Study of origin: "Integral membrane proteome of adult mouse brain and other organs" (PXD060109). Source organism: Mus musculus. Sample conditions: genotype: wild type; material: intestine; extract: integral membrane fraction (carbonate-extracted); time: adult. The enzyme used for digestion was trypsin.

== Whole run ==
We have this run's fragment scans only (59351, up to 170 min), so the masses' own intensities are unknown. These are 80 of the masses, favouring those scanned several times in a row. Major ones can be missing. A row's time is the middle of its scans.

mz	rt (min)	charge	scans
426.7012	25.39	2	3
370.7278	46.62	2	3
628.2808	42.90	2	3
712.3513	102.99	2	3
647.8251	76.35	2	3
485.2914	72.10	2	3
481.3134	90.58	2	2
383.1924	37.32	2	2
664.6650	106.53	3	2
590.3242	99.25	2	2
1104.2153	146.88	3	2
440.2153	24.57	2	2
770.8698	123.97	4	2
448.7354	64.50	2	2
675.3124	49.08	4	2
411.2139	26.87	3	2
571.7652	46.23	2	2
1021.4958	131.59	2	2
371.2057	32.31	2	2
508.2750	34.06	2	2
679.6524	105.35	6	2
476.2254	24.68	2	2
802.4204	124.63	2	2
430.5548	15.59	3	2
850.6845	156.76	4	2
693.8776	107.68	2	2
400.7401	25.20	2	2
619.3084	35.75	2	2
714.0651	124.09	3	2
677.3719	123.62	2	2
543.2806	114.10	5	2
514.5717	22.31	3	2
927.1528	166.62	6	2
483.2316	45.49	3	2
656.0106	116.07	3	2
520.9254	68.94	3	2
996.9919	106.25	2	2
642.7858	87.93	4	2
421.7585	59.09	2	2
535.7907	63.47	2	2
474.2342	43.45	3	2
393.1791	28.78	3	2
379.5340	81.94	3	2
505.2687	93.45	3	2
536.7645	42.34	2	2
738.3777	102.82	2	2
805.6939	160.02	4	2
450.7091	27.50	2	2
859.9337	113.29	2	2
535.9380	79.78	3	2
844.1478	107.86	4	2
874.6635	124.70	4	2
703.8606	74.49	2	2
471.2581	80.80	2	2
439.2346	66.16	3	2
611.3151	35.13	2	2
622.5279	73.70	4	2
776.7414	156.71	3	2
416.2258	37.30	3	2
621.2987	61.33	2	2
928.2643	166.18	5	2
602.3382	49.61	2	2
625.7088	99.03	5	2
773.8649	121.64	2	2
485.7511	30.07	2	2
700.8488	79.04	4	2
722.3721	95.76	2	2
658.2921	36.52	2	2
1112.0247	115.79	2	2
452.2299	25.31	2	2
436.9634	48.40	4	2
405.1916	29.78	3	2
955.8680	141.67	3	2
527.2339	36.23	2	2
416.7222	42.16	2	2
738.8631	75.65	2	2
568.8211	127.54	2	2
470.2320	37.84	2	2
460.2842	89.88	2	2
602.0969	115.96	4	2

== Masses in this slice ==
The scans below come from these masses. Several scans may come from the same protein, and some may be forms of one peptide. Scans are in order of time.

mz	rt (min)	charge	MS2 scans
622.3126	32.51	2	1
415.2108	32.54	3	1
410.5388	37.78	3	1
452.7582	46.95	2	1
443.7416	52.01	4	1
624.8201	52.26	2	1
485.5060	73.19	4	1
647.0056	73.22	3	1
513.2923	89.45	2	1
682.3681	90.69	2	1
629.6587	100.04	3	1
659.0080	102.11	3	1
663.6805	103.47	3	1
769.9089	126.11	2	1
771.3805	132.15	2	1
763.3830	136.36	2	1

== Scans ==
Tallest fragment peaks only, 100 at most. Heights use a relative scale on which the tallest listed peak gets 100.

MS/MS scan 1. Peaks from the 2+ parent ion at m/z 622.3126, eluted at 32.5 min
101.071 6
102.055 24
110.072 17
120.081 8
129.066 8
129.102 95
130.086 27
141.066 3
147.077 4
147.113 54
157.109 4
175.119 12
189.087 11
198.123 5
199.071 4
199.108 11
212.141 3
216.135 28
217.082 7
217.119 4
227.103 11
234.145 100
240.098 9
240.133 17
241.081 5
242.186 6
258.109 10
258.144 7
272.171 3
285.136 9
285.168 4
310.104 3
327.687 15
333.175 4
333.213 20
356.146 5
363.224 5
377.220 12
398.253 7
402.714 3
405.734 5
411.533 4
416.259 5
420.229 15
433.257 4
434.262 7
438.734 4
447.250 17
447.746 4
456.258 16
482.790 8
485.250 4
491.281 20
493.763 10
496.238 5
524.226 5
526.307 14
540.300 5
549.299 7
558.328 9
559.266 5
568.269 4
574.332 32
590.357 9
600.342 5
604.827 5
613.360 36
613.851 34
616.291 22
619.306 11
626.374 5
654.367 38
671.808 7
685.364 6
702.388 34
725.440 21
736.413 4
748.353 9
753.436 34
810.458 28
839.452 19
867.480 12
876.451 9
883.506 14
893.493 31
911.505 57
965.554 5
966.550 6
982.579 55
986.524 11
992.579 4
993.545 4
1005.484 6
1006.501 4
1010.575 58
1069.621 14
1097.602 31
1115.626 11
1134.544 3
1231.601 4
Match: EQFHQGTAAVR (99%)
From: Butyrophilin-like 6 (Btnl6, A2CG22)
Peak identities: Q immonium 101.071; a1 102.055; H immonium 110.072; F immonium 120.081; y1-H2O 157.109; y1 175.119; b2-H2O 240.098; b2-NH3 241.081; b2 258.109; y4 416.259; y8^2 420.229; y9-NH3^2 485.250; y9^2 493.763; b4-H2O 524.226; y6 574.332; y7-NH3 685.364; y7 702.388; y8 839.452; y9 986.524
Apparently also in the isolation window: RQLQQVGTVSK [z=2] - y1 147.113; y2 234.145; b2 285.168; y3 333.213; b3 398.253; y4 434.262; y5 491.281; b4 526.307; b5 654.367; b6 753.436; b7 810.458; b8 911.505; b9 1010.575; b10 1097.602

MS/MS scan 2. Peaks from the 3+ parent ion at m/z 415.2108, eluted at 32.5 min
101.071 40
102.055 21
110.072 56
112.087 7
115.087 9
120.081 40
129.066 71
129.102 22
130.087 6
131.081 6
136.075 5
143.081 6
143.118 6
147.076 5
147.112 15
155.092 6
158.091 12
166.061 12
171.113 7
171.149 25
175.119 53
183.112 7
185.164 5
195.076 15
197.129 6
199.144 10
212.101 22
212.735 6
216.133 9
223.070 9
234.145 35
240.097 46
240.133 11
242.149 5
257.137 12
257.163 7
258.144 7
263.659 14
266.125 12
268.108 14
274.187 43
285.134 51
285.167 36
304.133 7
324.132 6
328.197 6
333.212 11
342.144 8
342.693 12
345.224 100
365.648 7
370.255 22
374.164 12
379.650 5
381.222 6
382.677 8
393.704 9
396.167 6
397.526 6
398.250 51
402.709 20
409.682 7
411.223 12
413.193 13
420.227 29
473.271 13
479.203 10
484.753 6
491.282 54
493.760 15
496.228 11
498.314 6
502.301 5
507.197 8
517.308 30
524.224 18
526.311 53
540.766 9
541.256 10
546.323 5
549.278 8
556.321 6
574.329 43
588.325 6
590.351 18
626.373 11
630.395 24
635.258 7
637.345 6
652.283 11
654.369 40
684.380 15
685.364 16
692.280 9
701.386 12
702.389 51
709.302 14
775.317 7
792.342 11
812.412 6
The same neutral mass as scan 1, at another charge and at about the same time. Shared peaks include scan 1's y1, y6, y7, y8^2 and y9^2.
Match: EQFHQGTAAVR (99%)
From: Butyrophilin-like 6 (Btnl6, A2CG22)
Peak identities: Q immonium 101.071; a1 102.055; H immonium 110.072; R-NH3 immonium 112.087; F immonium 120.081; y1-NH3 158.091; y1 175.119; b2-H2O 240.097; int. AAV 242.149; y2-NH3 257.163; y2 274.187; y3-NH3 328.197; y7-H2O^2 342.693; y3 345.224; y8-H2O^2 411.223; int. QFH 413.193; y8^2 420.227; y9-H2O^2 484.753; y9^2 493.760; y5 517.308; b4-H2O 524.224; y10-NH3^2 549.278; y6-H2O 556.321; y6 574.329; b5-H2O 652.283; y7-H2O 684.380; y7-NH3 685.364; y7 702.389; b6-H2O 709.302
Apparently also in the isolation window: RQLQQVGTVSK [z=3] - y1 147.112; y2 234.145; b2 285.167; y3 333.212; b3 398.250; y5 491.282; b4 526.311; y6 590.351; b5 654.369

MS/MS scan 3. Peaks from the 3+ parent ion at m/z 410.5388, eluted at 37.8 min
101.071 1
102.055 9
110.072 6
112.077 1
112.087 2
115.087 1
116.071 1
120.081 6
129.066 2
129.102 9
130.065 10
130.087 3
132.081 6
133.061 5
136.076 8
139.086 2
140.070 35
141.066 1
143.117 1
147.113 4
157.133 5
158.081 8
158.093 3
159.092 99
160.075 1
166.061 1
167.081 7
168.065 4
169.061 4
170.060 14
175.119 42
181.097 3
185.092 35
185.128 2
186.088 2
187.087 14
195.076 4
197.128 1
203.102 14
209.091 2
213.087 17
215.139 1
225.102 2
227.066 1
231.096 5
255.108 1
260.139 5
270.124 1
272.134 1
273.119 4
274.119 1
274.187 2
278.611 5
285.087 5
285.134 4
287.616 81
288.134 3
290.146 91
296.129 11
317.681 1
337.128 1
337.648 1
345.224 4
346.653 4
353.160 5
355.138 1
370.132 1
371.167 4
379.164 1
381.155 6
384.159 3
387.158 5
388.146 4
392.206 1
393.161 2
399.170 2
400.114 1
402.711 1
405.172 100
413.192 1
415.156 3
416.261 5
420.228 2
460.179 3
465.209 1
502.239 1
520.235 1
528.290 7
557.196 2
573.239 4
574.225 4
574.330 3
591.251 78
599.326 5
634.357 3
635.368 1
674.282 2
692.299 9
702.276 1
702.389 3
Match: DQFHQGTAAVR (90%)
From: a variant or close relative of Butyrophilin-like 6 (Btnl6, A2CG22)
Peak identities: Q immonium 101.071; H immonium 110.072; R-NH3 immonium 112.087; F immonium 120.081; y1-NH3 158.093; y1 175.119; b2-NH3 227.066; y2 274.187; y3 345.224; y4 416.261; y8^2 420.228; y6 574.330; y7 702.389

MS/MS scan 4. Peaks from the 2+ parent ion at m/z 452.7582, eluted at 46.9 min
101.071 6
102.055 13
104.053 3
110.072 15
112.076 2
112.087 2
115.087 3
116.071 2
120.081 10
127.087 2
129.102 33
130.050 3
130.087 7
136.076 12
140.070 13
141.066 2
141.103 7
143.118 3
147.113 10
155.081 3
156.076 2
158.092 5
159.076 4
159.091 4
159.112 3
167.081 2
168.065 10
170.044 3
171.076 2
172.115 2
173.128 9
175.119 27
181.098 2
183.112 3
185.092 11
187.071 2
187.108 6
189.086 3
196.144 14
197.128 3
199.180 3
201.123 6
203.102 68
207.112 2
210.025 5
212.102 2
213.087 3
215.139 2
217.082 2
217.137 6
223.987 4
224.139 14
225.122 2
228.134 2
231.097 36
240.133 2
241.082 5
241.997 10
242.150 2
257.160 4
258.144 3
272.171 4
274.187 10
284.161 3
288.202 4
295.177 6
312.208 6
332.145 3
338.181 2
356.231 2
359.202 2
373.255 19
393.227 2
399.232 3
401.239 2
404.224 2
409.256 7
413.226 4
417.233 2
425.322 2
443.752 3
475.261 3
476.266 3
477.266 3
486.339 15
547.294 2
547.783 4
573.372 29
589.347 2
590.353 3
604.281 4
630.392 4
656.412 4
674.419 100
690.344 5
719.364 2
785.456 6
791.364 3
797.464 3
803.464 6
Match: TETSLVVR (99%)
From: Butyrophilin-like 6 (Btnl6, A2CG22)
Peak identities: E immonium 102.055; R-NH3 immonium 112.087; y1-NH3 158.092; int. TS-H2O 171.076; int. SL-CO 173.128; y1 175.119; int. SL-H2O 183.112; int. TS 189.086; int. SL 201.123; a2 203.102; b2-H2O 213.087; b2 231.097; y2-NH3 257.160; y2 274.187; b3 332.145; y3-NH3 356.231; y3 373.255; y7-H2O^2 393.227; int. TSLV 401.239; precursor-H2O^2 443.752; y4 486.339; y5 573.372; y6-H2O 656.412; y6 674.419; y7-H2O 785.456; y7 803.464

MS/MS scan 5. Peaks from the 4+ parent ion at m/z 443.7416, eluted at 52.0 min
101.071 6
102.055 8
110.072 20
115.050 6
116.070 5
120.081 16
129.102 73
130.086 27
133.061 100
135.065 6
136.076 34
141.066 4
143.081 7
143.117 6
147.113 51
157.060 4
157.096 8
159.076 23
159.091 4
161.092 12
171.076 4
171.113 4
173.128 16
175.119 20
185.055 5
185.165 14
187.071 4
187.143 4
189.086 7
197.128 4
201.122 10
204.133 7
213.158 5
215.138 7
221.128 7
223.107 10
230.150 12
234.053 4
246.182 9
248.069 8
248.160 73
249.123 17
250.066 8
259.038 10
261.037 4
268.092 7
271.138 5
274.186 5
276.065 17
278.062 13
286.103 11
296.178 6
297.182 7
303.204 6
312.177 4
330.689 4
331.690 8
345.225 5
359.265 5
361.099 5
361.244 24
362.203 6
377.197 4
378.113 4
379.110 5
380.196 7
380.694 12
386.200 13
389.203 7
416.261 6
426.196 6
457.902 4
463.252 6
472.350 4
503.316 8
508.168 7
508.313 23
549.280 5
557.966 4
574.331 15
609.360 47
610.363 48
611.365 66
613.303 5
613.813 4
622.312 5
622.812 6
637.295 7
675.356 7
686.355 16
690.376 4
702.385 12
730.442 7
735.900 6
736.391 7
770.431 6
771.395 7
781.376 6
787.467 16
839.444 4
Compared with scan 1, this peptide measures about 528.33 Da heavier. Shared peaks include scan 1's y1, y4, y6, y7 and y8.
Match: TSLVKEQFHQGTAAVR (90%)
From: Butyrophilin-like 6 (Btnl6, A2CG22)
Peak identities: Q immonium 101.071; E immonium 102.055; H immonium 110.072; F immonium 120.081; a2 161.092; b2-H2O 171.076; y1 175.119; b2 189.086; y2 274.186; y3 345.225; y4 416.261; y12^3 457.902; y10-NH3^2 549.280; y6 574.331; y11-H2O^2 613.303; y11^2 622.312; y11^2 13C 622.812; y12^2 686.355; y7 702.385; y13^2 735.900; y8 839.444

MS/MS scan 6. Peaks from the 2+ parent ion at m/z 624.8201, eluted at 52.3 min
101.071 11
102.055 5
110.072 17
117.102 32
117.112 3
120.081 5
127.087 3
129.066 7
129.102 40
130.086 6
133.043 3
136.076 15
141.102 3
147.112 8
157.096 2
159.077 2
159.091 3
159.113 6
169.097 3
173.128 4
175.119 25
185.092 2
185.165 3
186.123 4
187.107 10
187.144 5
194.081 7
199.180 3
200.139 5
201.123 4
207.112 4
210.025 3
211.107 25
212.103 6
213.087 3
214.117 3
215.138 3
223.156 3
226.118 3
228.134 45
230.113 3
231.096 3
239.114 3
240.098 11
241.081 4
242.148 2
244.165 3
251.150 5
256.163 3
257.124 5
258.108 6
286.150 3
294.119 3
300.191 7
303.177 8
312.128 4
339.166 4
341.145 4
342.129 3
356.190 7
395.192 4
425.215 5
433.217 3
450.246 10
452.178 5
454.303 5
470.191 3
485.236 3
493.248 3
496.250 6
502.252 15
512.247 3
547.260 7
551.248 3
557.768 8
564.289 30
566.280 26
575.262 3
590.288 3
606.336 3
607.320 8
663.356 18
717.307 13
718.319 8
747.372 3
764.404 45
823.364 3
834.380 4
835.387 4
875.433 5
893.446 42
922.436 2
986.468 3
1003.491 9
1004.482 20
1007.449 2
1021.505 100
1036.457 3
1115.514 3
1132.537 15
Match: VQQETVNFQR (99%)
From: a variant or close relative of Butyrophilin-like 6 (Btnl6, A2CG22)
Peak identities: Q immonium 101.071; E immonium 102.055; F immonium 120.081; int. TV-CO 173.128; y1 175.119; int. VN-CO 186.123; a2 200.139; int. TV 201.123; b2-NH3 211.107; int. ET-H2O 213.087; int. VN 214.117; b2 228.134; int. QE-CO 230.113; int. ET 231.096; int. QE-H2O 240.098; int. QQ 257.124; int. QE 258.108; y2-NH3 286.150; y2 303.177; b3-NH3 339.166; b3 356.190; y3-NH3 433.217; y3 450.246; b4 485.236; y8-H2O^2 502.252; y4-NH3 547.260; y4 564.289; y9-H2O^2 566.280; y5 663.356; y6-NH3 747.372; y6 764.404; y7-H2O 875.433; y7 893.446; y8-H2O 1003.491; y8-NH3 1004.482; y8 1021.505; y9-NH3 1132.537

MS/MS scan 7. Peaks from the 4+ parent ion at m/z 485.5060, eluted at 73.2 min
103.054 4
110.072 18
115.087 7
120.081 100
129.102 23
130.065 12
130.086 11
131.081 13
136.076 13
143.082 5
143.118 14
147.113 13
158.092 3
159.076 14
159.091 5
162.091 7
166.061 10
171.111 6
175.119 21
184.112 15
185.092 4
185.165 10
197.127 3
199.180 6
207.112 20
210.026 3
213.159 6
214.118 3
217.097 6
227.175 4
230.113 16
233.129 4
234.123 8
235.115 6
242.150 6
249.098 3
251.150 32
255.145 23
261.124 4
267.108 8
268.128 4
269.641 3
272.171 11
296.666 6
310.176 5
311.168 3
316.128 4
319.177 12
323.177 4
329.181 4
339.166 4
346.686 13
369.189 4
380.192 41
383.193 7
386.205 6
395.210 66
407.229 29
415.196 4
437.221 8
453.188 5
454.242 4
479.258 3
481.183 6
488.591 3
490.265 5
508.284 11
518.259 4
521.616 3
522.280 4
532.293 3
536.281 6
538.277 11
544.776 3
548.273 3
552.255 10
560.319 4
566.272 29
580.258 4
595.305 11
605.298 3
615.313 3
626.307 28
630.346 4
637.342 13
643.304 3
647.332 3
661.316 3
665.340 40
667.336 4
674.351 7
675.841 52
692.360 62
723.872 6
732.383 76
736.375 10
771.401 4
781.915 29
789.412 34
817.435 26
Match: FSAAVLVYRDQEEQKR (99%)
From: Butyrophilin-like 6 (Btnl6, A2CG22)
Peak identities: F immonium 120.081; Y immonium 136.076; y1-NH3 158.092; y1 175.119; a2 207.112; b2-H2O 217.097; int. SAA 230.113; int. AAV 242.150; int. SAAV 329.181; int. EQK 386.205; y11^3 488.591; y12^3 521.616; y8^2 544.776; y4 560.319; y9^2 626.307; y10^2 675.841; y11-NH3^2 723.872; y11^2 732.383; y12^2 781.915; y13^2 817.435
Apparently also in the isolation window: IHEWVPPSTPYK [z=3] - y1 147.113; b2 251.150; y2 310.176; b3 380.192; y3 407.229; b4 566.272; y5 595.305; b5 665.340; y6 692.360; y7 789.412

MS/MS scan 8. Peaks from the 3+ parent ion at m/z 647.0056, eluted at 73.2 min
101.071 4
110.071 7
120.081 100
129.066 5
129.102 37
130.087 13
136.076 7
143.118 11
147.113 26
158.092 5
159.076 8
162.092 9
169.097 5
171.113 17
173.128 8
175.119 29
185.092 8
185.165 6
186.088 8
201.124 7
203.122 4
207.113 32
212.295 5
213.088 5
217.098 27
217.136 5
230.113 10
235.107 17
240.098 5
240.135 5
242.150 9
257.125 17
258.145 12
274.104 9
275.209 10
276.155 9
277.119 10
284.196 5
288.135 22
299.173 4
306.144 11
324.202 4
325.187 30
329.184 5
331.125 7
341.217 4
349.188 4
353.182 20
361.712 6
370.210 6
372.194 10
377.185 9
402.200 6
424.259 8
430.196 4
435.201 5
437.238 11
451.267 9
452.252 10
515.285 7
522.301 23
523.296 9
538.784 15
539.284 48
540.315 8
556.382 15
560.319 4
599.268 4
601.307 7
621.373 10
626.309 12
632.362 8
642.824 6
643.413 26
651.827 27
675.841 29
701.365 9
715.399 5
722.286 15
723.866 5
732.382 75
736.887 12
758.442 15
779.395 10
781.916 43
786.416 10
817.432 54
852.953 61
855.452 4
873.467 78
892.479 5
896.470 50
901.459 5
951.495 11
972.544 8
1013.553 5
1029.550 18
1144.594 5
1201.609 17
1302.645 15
The same neutral mass as scan 7, at another charge and at about the same time. Recurring here: scan 7's y1, y4, y9^2, y10^2, y11^2 and y12^2.
Match: FSAAVLVYRDQEEQKR (99%)
From: Butyrophilin-like 6 (Btnl6, A2CG22)
Peak identities: Q immonium 101.071; F immonium 120.081; Y immonium 136.076; y1-NH3 158.092; y1 175.119; a2 207.113; b2-H2O 217.098; int. SAA 230.113; b2 235.107; int. AAV 242.150; int. AVL 284.196; b3-H2O 288.135; b3 306.144; int. SAAV 329.184; a4 349.188; b4 377.185; int. YRD 435.201; y4 560.319; y9^2 626.309; y10^2 675.841; y11-NH3^2 723.866; y11^2 732.382; y12^2 781.916; y14^2 852.953; y15^2 896.470

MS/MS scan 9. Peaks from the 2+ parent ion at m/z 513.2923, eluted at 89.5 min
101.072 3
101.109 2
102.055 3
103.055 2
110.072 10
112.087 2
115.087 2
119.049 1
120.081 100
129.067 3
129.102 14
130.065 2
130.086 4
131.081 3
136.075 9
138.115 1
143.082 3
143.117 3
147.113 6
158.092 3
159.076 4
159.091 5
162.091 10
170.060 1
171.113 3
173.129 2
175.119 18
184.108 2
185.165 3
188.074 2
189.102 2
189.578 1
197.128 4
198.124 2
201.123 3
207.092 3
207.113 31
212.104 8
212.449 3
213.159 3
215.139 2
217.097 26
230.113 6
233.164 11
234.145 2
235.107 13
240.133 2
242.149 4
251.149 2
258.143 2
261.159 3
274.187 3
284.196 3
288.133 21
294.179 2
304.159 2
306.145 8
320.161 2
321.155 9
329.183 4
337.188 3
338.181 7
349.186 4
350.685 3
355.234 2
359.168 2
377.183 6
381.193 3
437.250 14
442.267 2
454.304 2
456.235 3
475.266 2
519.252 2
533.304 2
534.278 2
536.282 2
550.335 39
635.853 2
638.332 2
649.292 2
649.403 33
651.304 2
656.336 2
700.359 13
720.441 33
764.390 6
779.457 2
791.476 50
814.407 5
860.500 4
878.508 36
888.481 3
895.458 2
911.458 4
Against scan 8, the neutral mass is about 913.42 Da lighter. Shared peaks include scan 8's b2, b3, b4 and y1.
Match: FSAAVLVYR (99%)
From: Butyrophilin-like 6 (Btnl6, A2CG22)
Peak identities: R-NH3 immonium 112.087; int. AA-CO 115.087; F immonium 120.081; int. SA-CO 131.081; Y immonium 136.075; int. AA 143.082; int. AV-CO 143.117; y1-NH3 158.092; int. SA 159.076; int. AV 171.113; y1 175.119; int. VL-CO 185.165; a2 207.113; int. SAA-H2O 212.104; int. VL 213.159; b2-H2O 217.097; int. SAA 230.113; b2 235.107; int. AAV 242.149; int. AVL 284.196; b3-H2O 288.133; b3 306.145; y2-NH3 321.155; int. SAAV 329.183; y2 338.181; a4 349.186; int. AAVL 355.234; b4-H2O 359.168; b4 377.183; y3 437.250; y4-NH3 533.304; y4 550.335; y5 649.403; y6 720.441; y7 791.476; y8-H2O 860.500; y8 878.508

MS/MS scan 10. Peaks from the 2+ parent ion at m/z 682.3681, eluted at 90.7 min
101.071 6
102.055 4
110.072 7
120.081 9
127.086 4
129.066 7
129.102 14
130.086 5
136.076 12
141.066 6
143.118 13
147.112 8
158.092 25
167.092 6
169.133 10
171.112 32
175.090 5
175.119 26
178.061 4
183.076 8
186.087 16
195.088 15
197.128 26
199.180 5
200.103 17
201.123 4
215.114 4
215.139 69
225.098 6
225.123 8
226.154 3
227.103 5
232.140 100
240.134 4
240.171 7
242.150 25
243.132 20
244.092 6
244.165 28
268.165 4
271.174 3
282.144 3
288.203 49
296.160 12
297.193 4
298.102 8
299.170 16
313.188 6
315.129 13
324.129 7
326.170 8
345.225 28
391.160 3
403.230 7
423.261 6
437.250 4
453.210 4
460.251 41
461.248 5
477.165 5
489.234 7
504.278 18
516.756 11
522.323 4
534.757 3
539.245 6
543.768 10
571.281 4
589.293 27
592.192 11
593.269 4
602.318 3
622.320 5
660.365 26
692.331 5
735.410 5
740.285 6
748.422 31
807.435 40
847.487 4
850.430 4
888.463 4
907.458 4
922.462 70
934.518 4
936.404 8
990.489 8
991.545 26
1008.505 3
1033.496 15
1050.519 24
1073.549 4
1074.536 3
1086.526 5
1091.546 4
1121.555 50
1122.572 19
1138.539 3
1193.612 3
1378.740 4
Match: VAAMGSVPEVYIK (99%)
From: Butyrophilin-like 6 (Btnl6, A2CG22)
Peak identities: E immonium 102.055; y1-H2O 129.102; y1-NH3 130.086; Y immonium 136.076; a2 143.118; y1 147.112; b2 171.112; b3 242.150; y3 423.261; y4 522.323; y6 748.422; y7 847.487; y8 934.518; y9 991.545; b11-H2O 1086.526; y10 1122.572; y11 1193.612

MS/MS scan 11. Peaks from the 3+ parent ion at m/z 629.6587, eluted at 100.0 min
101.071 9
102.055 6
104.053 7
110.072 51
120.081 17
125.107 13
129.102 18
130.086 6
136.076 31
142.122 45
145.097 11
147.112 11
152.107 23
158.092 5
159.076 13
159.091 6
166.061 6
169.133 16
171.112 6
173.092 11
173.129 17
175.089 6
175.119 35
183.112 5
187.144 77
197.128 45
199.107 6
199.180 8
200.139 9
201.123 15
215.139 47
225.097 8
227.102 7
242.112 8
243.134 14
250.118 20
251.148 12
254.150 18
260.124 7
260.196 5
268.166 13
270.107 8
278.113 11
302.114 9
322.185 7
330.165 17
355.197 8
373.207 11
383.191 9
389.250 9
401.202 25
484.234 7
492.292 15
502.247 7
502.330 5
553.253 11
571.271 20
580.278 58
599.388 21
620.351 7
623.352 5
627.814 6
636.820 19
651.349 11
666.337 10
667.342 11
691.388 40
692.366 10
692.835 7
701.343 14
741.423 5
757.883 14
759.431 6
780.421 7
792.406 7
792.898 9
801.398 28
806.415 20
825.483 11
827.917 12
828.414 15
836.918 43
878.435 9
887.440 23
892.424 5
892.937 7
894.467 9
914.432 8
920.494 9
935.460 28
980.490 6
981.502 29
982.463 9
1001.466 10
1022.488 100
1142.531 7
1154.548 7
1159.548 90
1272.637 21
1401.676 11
Match: LTASLEIHSEDAQGLFR (99%)
From: Butyrophilin-like 6 (Btnl6, A2CG22)
Peak identities: Q immonium 101.071; E immonium 102.055; H immonium 110.072; F immonium 120.081; int. TA-CO 145.097; y1-NH3 158.092; int. AS 159.076; int. GL 171.112; int. TA 173.092; int. SL-CO 173.129; y1 175.119; int. SL-H2O 183.112; a2 187.144; b2-H2O 197.128; int. SL 201.123; b2 215.139; int. HS 225.097; int. TAS-H2O 242.112; int. LE 243.134; int. IH 251.148; int. TAS 260.124; b3-H2O 268.166; y2 322.185; int. SLE 330.165; b4-H2O 355.197; b4 373.207; int. ASLE 401.202; y4 492.292; y10-H2O^2 571.271; y10^2 580.278; y5 620.351; y11-H2O^2 627.814; y11^2 636.820; y6 691.388; y12^2 701.343; y13^2 757.883; y14^2 801.398; y7 806.415; y15-H2O^2 827.917; y15-H2O^2 13C 828.414; y15^2 836.918; y16-H2O^2 878.435; y16^2 887.440; y8 935.460; y9 1022.488; y10-NH3 1142.531; y10 1159.548; y11 1272.637; y12 1401.676

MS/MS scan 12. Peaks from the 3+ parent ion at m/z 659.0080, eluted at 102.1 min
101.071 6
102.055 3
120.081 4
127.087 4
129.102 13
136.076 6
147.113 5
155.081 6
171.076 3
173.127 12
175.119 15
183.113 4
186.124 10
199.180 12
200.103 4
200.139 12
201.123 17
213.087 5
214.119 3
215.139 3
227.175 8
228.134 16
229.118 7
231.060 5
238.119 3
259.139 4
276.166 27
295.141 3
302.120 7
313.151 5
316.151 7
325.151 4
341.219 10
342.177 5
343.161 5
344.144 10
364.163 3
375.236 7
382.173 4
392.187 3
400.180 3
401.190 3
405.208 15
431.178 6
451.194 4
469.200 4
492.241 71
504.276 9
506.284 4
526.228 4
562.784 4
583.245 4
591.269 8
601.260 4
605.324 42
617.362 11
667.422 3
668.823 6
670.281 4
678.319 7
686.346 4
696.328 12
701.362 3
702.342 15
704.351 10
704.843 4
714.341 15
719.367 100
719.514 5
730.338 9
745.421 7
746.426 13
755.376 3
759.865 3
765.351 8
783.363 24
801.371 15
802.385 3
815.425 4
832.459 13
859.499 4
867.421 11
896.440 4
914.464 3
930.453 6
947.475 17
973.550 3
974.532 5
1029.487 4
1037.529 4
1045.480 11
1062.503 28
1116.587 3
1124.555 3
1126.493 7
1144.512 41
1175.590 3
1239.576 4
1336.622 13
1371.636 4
Match: ILNVQAPDSGIYIC(cam)HFK (90%)
From: Butyrophilin-like 6 (Btnl6, A2CG22)
Peak identities: Q immonium 101.071; F immonium 120.081; y1-H2O 129.102; Y immonium 136.076; y1 147.113; a2 199.180; b2 227.175; b3 341.219; y9^2 562.784; y4 591.269; y11^2 668.823; y5 704.351; y13-NH3^2 759.865; y6 867.421; y8 1037.529; y9 1124.555; y10 1239.576; y11 1336.622
Apparently also in the isolation window: LDKLTITSQNLQLESLR [z=3] - y1 175.119; b2 229.118; y3 375.236; y4 504.276; y5 617.362; y6 745.421

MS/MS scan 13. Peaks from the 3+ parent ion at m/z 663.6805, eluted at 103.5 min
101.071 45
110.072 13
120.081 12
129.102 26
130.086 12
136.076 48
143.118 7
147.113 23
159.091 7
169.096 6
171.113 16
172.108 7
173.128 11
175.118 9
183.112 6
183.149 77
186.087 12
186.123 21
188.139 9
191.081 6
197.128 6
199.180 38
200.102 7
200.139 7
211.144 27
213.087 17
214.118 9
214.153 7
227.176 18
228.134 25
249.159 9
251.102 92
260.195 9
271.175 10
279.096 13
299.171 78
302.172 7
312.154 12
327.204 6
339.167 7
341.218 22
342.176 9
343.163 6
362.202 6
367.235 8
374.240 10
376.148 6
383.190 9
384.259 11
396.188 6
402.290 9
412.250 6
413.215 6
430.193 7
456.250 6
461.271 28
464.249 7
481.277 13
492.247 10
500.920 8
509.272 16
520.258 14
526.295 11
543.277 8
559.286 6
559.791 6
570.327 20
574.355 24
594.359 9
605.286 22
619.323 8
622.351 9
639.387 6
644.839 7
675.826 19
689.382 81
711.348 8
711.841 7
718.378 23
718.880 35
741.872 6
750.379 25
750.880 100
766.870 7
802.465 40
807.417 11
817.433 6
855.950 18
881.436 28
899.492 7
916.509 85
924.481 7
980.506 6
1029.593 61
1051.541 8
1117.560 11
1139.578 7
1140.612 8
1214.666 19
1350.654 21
Against scan 12, the neutral mass is about 14.02 Da heavier. The peaks in common include scan 12's b2, b3 and y1. Moved by the same mass: that scan's y4 to 605.286, y5 to 718.378, y6 to 881.436, y8 to 1051.541, y11 to 1350.654.
Match: ILNVQAPDSGIYIC(pam)HFK (70%)
From: Butyrophilin-like 6 (Btnl6, A2CG22), if the peptide is right
Peak identities: Q immonium 101.071; H immonium 110.072; F immonium 120.081; y1-H2O 129.102; y1-NH3 130.086; Y immonium 136.076; y1 147.113; a2 199.180; b2 227.176; b3 341.218; y4 605.286; b6-NH3 622.351; b6 639.387; y11^2 675.826; y12^2 711.348; y5 718.378; y13-NH3^2 766.870; y6 881.436; y8 1051.541; y11 1350.654

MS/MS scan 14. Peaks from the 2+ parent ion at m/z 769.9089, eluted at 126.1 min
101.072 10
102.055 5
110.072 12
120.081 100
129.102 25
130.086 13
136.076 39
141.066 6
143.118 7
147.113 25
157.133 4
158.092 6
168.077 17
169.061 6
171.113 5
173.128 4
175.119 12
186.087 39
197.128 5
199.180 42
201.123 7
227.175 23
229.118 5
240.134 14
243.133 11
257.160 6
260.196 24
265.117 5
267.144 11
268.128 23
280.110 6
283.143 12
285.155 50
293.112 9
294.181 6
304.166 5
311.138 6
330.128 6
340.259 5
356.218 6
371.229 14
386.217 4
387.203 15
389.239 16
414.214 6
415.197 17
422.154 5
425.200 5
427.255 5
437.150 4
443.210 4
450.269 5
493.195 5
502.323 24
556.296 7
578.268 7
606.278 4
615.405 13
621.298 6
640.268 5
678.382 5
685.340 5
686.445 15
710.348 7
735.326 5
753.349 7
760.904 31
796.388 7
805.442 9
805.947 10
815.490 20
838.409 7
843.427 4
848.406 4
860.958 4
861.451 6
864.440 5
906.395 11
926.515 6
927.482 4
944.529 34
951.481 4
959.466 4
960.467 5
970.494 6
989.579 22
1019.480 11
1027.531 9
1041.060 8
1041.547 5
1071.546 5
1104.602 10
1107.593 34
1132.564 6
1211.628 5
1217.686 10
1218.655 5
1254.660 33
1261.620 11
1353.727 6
Match: QGVFYEEAILELK (99%)
From: Butyrophilin-like 6 (Btnl6, A2CG22)
Peak identities: a1 101.072; E immonium 102.055; F immonium 120.081; y1-H2O 129.102; y1-NH3 130.086; Y immonium 136.076; y1 147.113; a2 158.092; b2-H2O 168.077; b2-NH3 169.061; b2 186.087; int. IL-CO 199.180; int. IL 227.175; int. LE 243.133; a3 257.160; y2 260.196; int. YE-CO 265.117; b3-H2O 267.144; b3-NH3 268.128; int. FY-CO 283.143; b3 285.155; int. YE 293.112; int. GVF 304.166; int. FY 311.138; int. EEA 330.128; int. ILE 356.218; y3-H2O 371.229; y3 389.239; b4-H2O 414.214; b4-NH3 415.197; int. YEE 422.154; int. EAIL 427.255; int. EEAI 443.210; int. YEEA 493.195; y4 502.323; y5 615.405; y6 686.445; precursor-H2O^2 760.904; y7 815.490; b8-H2O 906.395; y8-H2O 926.515; y8 944.529; b9-H2O 1019.480; y9 1107.593; b10-H2O 1132.564; y10 1254.660; y11 1353.727

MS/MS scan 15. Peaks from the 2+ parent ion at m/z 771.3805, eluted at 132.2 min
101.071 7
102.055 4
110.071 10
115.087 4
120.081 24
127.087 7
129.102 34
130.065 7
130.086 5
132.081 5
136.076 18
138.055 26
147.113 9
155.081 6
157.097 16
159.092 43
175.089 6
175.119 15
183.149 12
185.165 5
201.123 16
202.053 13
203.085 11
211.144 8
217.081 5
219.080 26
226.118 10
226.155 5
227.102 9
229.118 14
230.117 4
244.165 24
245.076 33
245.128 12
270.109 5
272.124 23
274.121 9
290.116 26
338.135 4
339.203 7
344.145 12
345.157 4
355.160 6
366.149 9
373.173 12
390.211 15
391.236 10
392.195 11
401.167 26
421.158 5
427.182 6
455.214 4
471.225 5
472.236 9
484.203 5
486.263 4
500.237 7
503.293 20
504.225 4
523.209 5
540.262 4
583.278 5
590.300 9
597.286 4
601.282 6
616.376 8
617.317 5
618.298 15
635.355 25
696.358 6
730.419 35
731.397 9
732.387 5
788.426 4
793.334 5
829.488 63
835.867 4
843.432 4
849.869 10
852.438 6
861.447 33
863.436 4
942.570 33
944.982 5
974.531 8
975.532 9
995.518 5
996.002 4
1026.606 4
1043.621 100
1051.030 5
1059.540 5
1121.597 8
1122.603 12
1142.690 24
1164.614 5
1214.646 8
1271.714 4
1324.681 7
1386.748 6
Match: AM(ox)AMFLPEPFFPK (95%)
From: Butyrophilin-like 6 (Btnl6, A2CG22)
Peak identities: E immonium 102.055; F immonium 120.081; y1-H2O 129.102; y1-NH3 130.086; y1 147.113; b2-CH4SO 155.081; b2 219.080; b3-CH4SO 226.118; y2-H2O 226.155; y2 244.165; b3 290.116; y3 391.236; b4 421.158; b5-CH4SO 504.225; y5 635.355; y7-H2O 843.432; y7 861.447; y8 974.531; y8 13C 975.532; y9 1121.597
Apparently also in the isolation window: GVDEVTIVNILTNR [z=2] - b2 157.097; y1 175.119; b3 272.124; y3 390.211; b4 401.167; b5 500.237; y4 503.293; b6 601.282; y5 616.376; y6 730.419; y7 829.488; y8 942.570; y9 1043.621; y10 1142.690; y12 1386.748

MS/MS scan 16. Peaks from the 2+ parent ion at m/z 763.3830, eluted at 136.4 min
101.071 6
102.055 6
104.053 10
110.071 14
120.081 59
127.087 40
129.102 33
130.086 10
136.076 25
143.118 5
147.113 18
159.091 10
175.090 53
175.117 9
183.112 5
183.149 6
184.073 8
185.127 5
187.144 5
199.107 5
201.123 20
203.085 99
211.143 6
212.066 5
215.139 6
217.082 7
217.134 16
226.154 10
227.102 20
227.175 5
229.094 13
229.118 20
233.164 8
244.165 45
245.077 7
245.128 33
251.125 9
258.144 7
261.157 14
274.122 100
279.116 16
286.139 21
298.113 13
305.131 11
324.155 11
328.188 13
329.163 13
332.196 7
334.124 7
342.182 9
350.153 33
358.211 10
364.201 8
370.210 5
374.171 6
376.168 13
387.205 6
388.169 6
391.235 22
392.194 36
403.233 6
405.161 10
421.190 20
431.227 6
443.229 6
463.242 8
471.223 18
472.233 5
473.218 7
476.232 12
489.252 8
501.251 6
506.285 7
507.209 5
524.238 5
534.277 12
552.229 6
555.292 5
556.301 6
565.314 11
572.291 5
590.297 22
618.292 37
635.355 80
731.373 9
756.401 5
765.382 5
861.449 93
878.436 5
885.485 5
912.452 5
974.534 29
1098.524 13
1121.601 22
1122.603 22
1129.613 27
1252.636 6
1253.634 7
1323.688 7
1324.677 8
Relative to scan 15, this peptide measures about 15.99 Da lighter. Recurring here: scan 15's y1, y2, y3, y5, y7, y8 and y9. Moved by the same mass: scan 15's b2 to 203.085, b3 to 274.122, b4 to 405.161.
Match: AMAMFLPEPFFPK (99%)
From: Butyrophilin-like 6 (Btnl6, A2CG22)
Peak identities: E immonium 102.055; M immonium 104.053; F immonium 120.081; y1-H2O 129.102; y1-NH3 130.086; y1 147.113; a2 175.090; int. LP-CO 183.149; int. PE-CO 199.107; b2 203.085; int. LP 211.143; int. PF-CO 217.134; y2-H2O 226.154; int. PE 227.102; int. FL-CO 233.164; y2 244.165; int. PF 245.128; int. FL 261.157; b3 274.122; int. MF 279.116; int. PEP 324.155; int. MAM 334.124; int. AMF 350.153; int. FLP 358.211; int. EPF 374.171; y3 391.235; int. PFF 392.194; b4 405.161; y7^2 431.227; int. PEPF 471.223; int. MFLP 489.252; a5 524.238; b5 552.229; int. PEPFF 618.292; y5 635.355; y7 861.449; y8 974.534; y9 1121.601; y9 13C 1122.603; y10 1252.636; y10 13C 1253.634; y11 1323.688

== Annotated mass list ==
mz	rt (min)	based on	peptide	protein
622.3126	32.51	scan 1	EQFHQGTAAVR	Btnl6
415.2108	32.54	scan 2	EQFHQGTAAVR	Btnl6
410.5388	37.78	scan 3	DQFHQGTAAVR	a variant or close relative of Btnl6
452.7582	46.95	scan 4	TETSLVVR	Btnl6
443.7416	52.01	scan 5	TSLVKEQFHQGTAAVR	Btnl6
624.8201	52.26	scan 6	VQQETVNFQR	a variant or close relative of Btnl6
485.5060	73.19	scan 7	FSAAVLVYRDQEEQKR	Btnl6
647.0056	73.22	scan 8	FSAAVLVYRDQEEQKR	Btnl6
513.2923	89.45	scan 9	FSAAVLVYR	Btnl6
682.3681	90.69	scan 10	VAAMGSVPEVYIK	Btnl6
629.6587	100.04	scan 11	LTASLEIHSEDAQGLFR	Btnl6
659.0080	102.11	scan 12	ILNVQAPDSGIYIC(cam)HFK	Btnl6
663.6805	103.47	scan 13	ILNVQAPDSGIYIC(pam)HFK (uncertain)	Btnl6, if the peptide is right
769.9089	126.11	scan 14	QGVFYEEAILELK	Btnl6
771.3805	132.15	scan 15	AM(ox)AMFLPEPFFPK	Btnl6
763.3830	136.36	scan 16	AMAMFLPEPFFPK	Btnl6

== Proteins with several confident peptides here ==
- Scans 1, 2, 3, 4, 5, 6, 7, 8, 9, 10, 11, 12, 14, 15 and 16: 12 peptides of Butyrophilin-like 6 (Btnl6, A2CG22) or of its close relatives. Scan 13 may belong here too.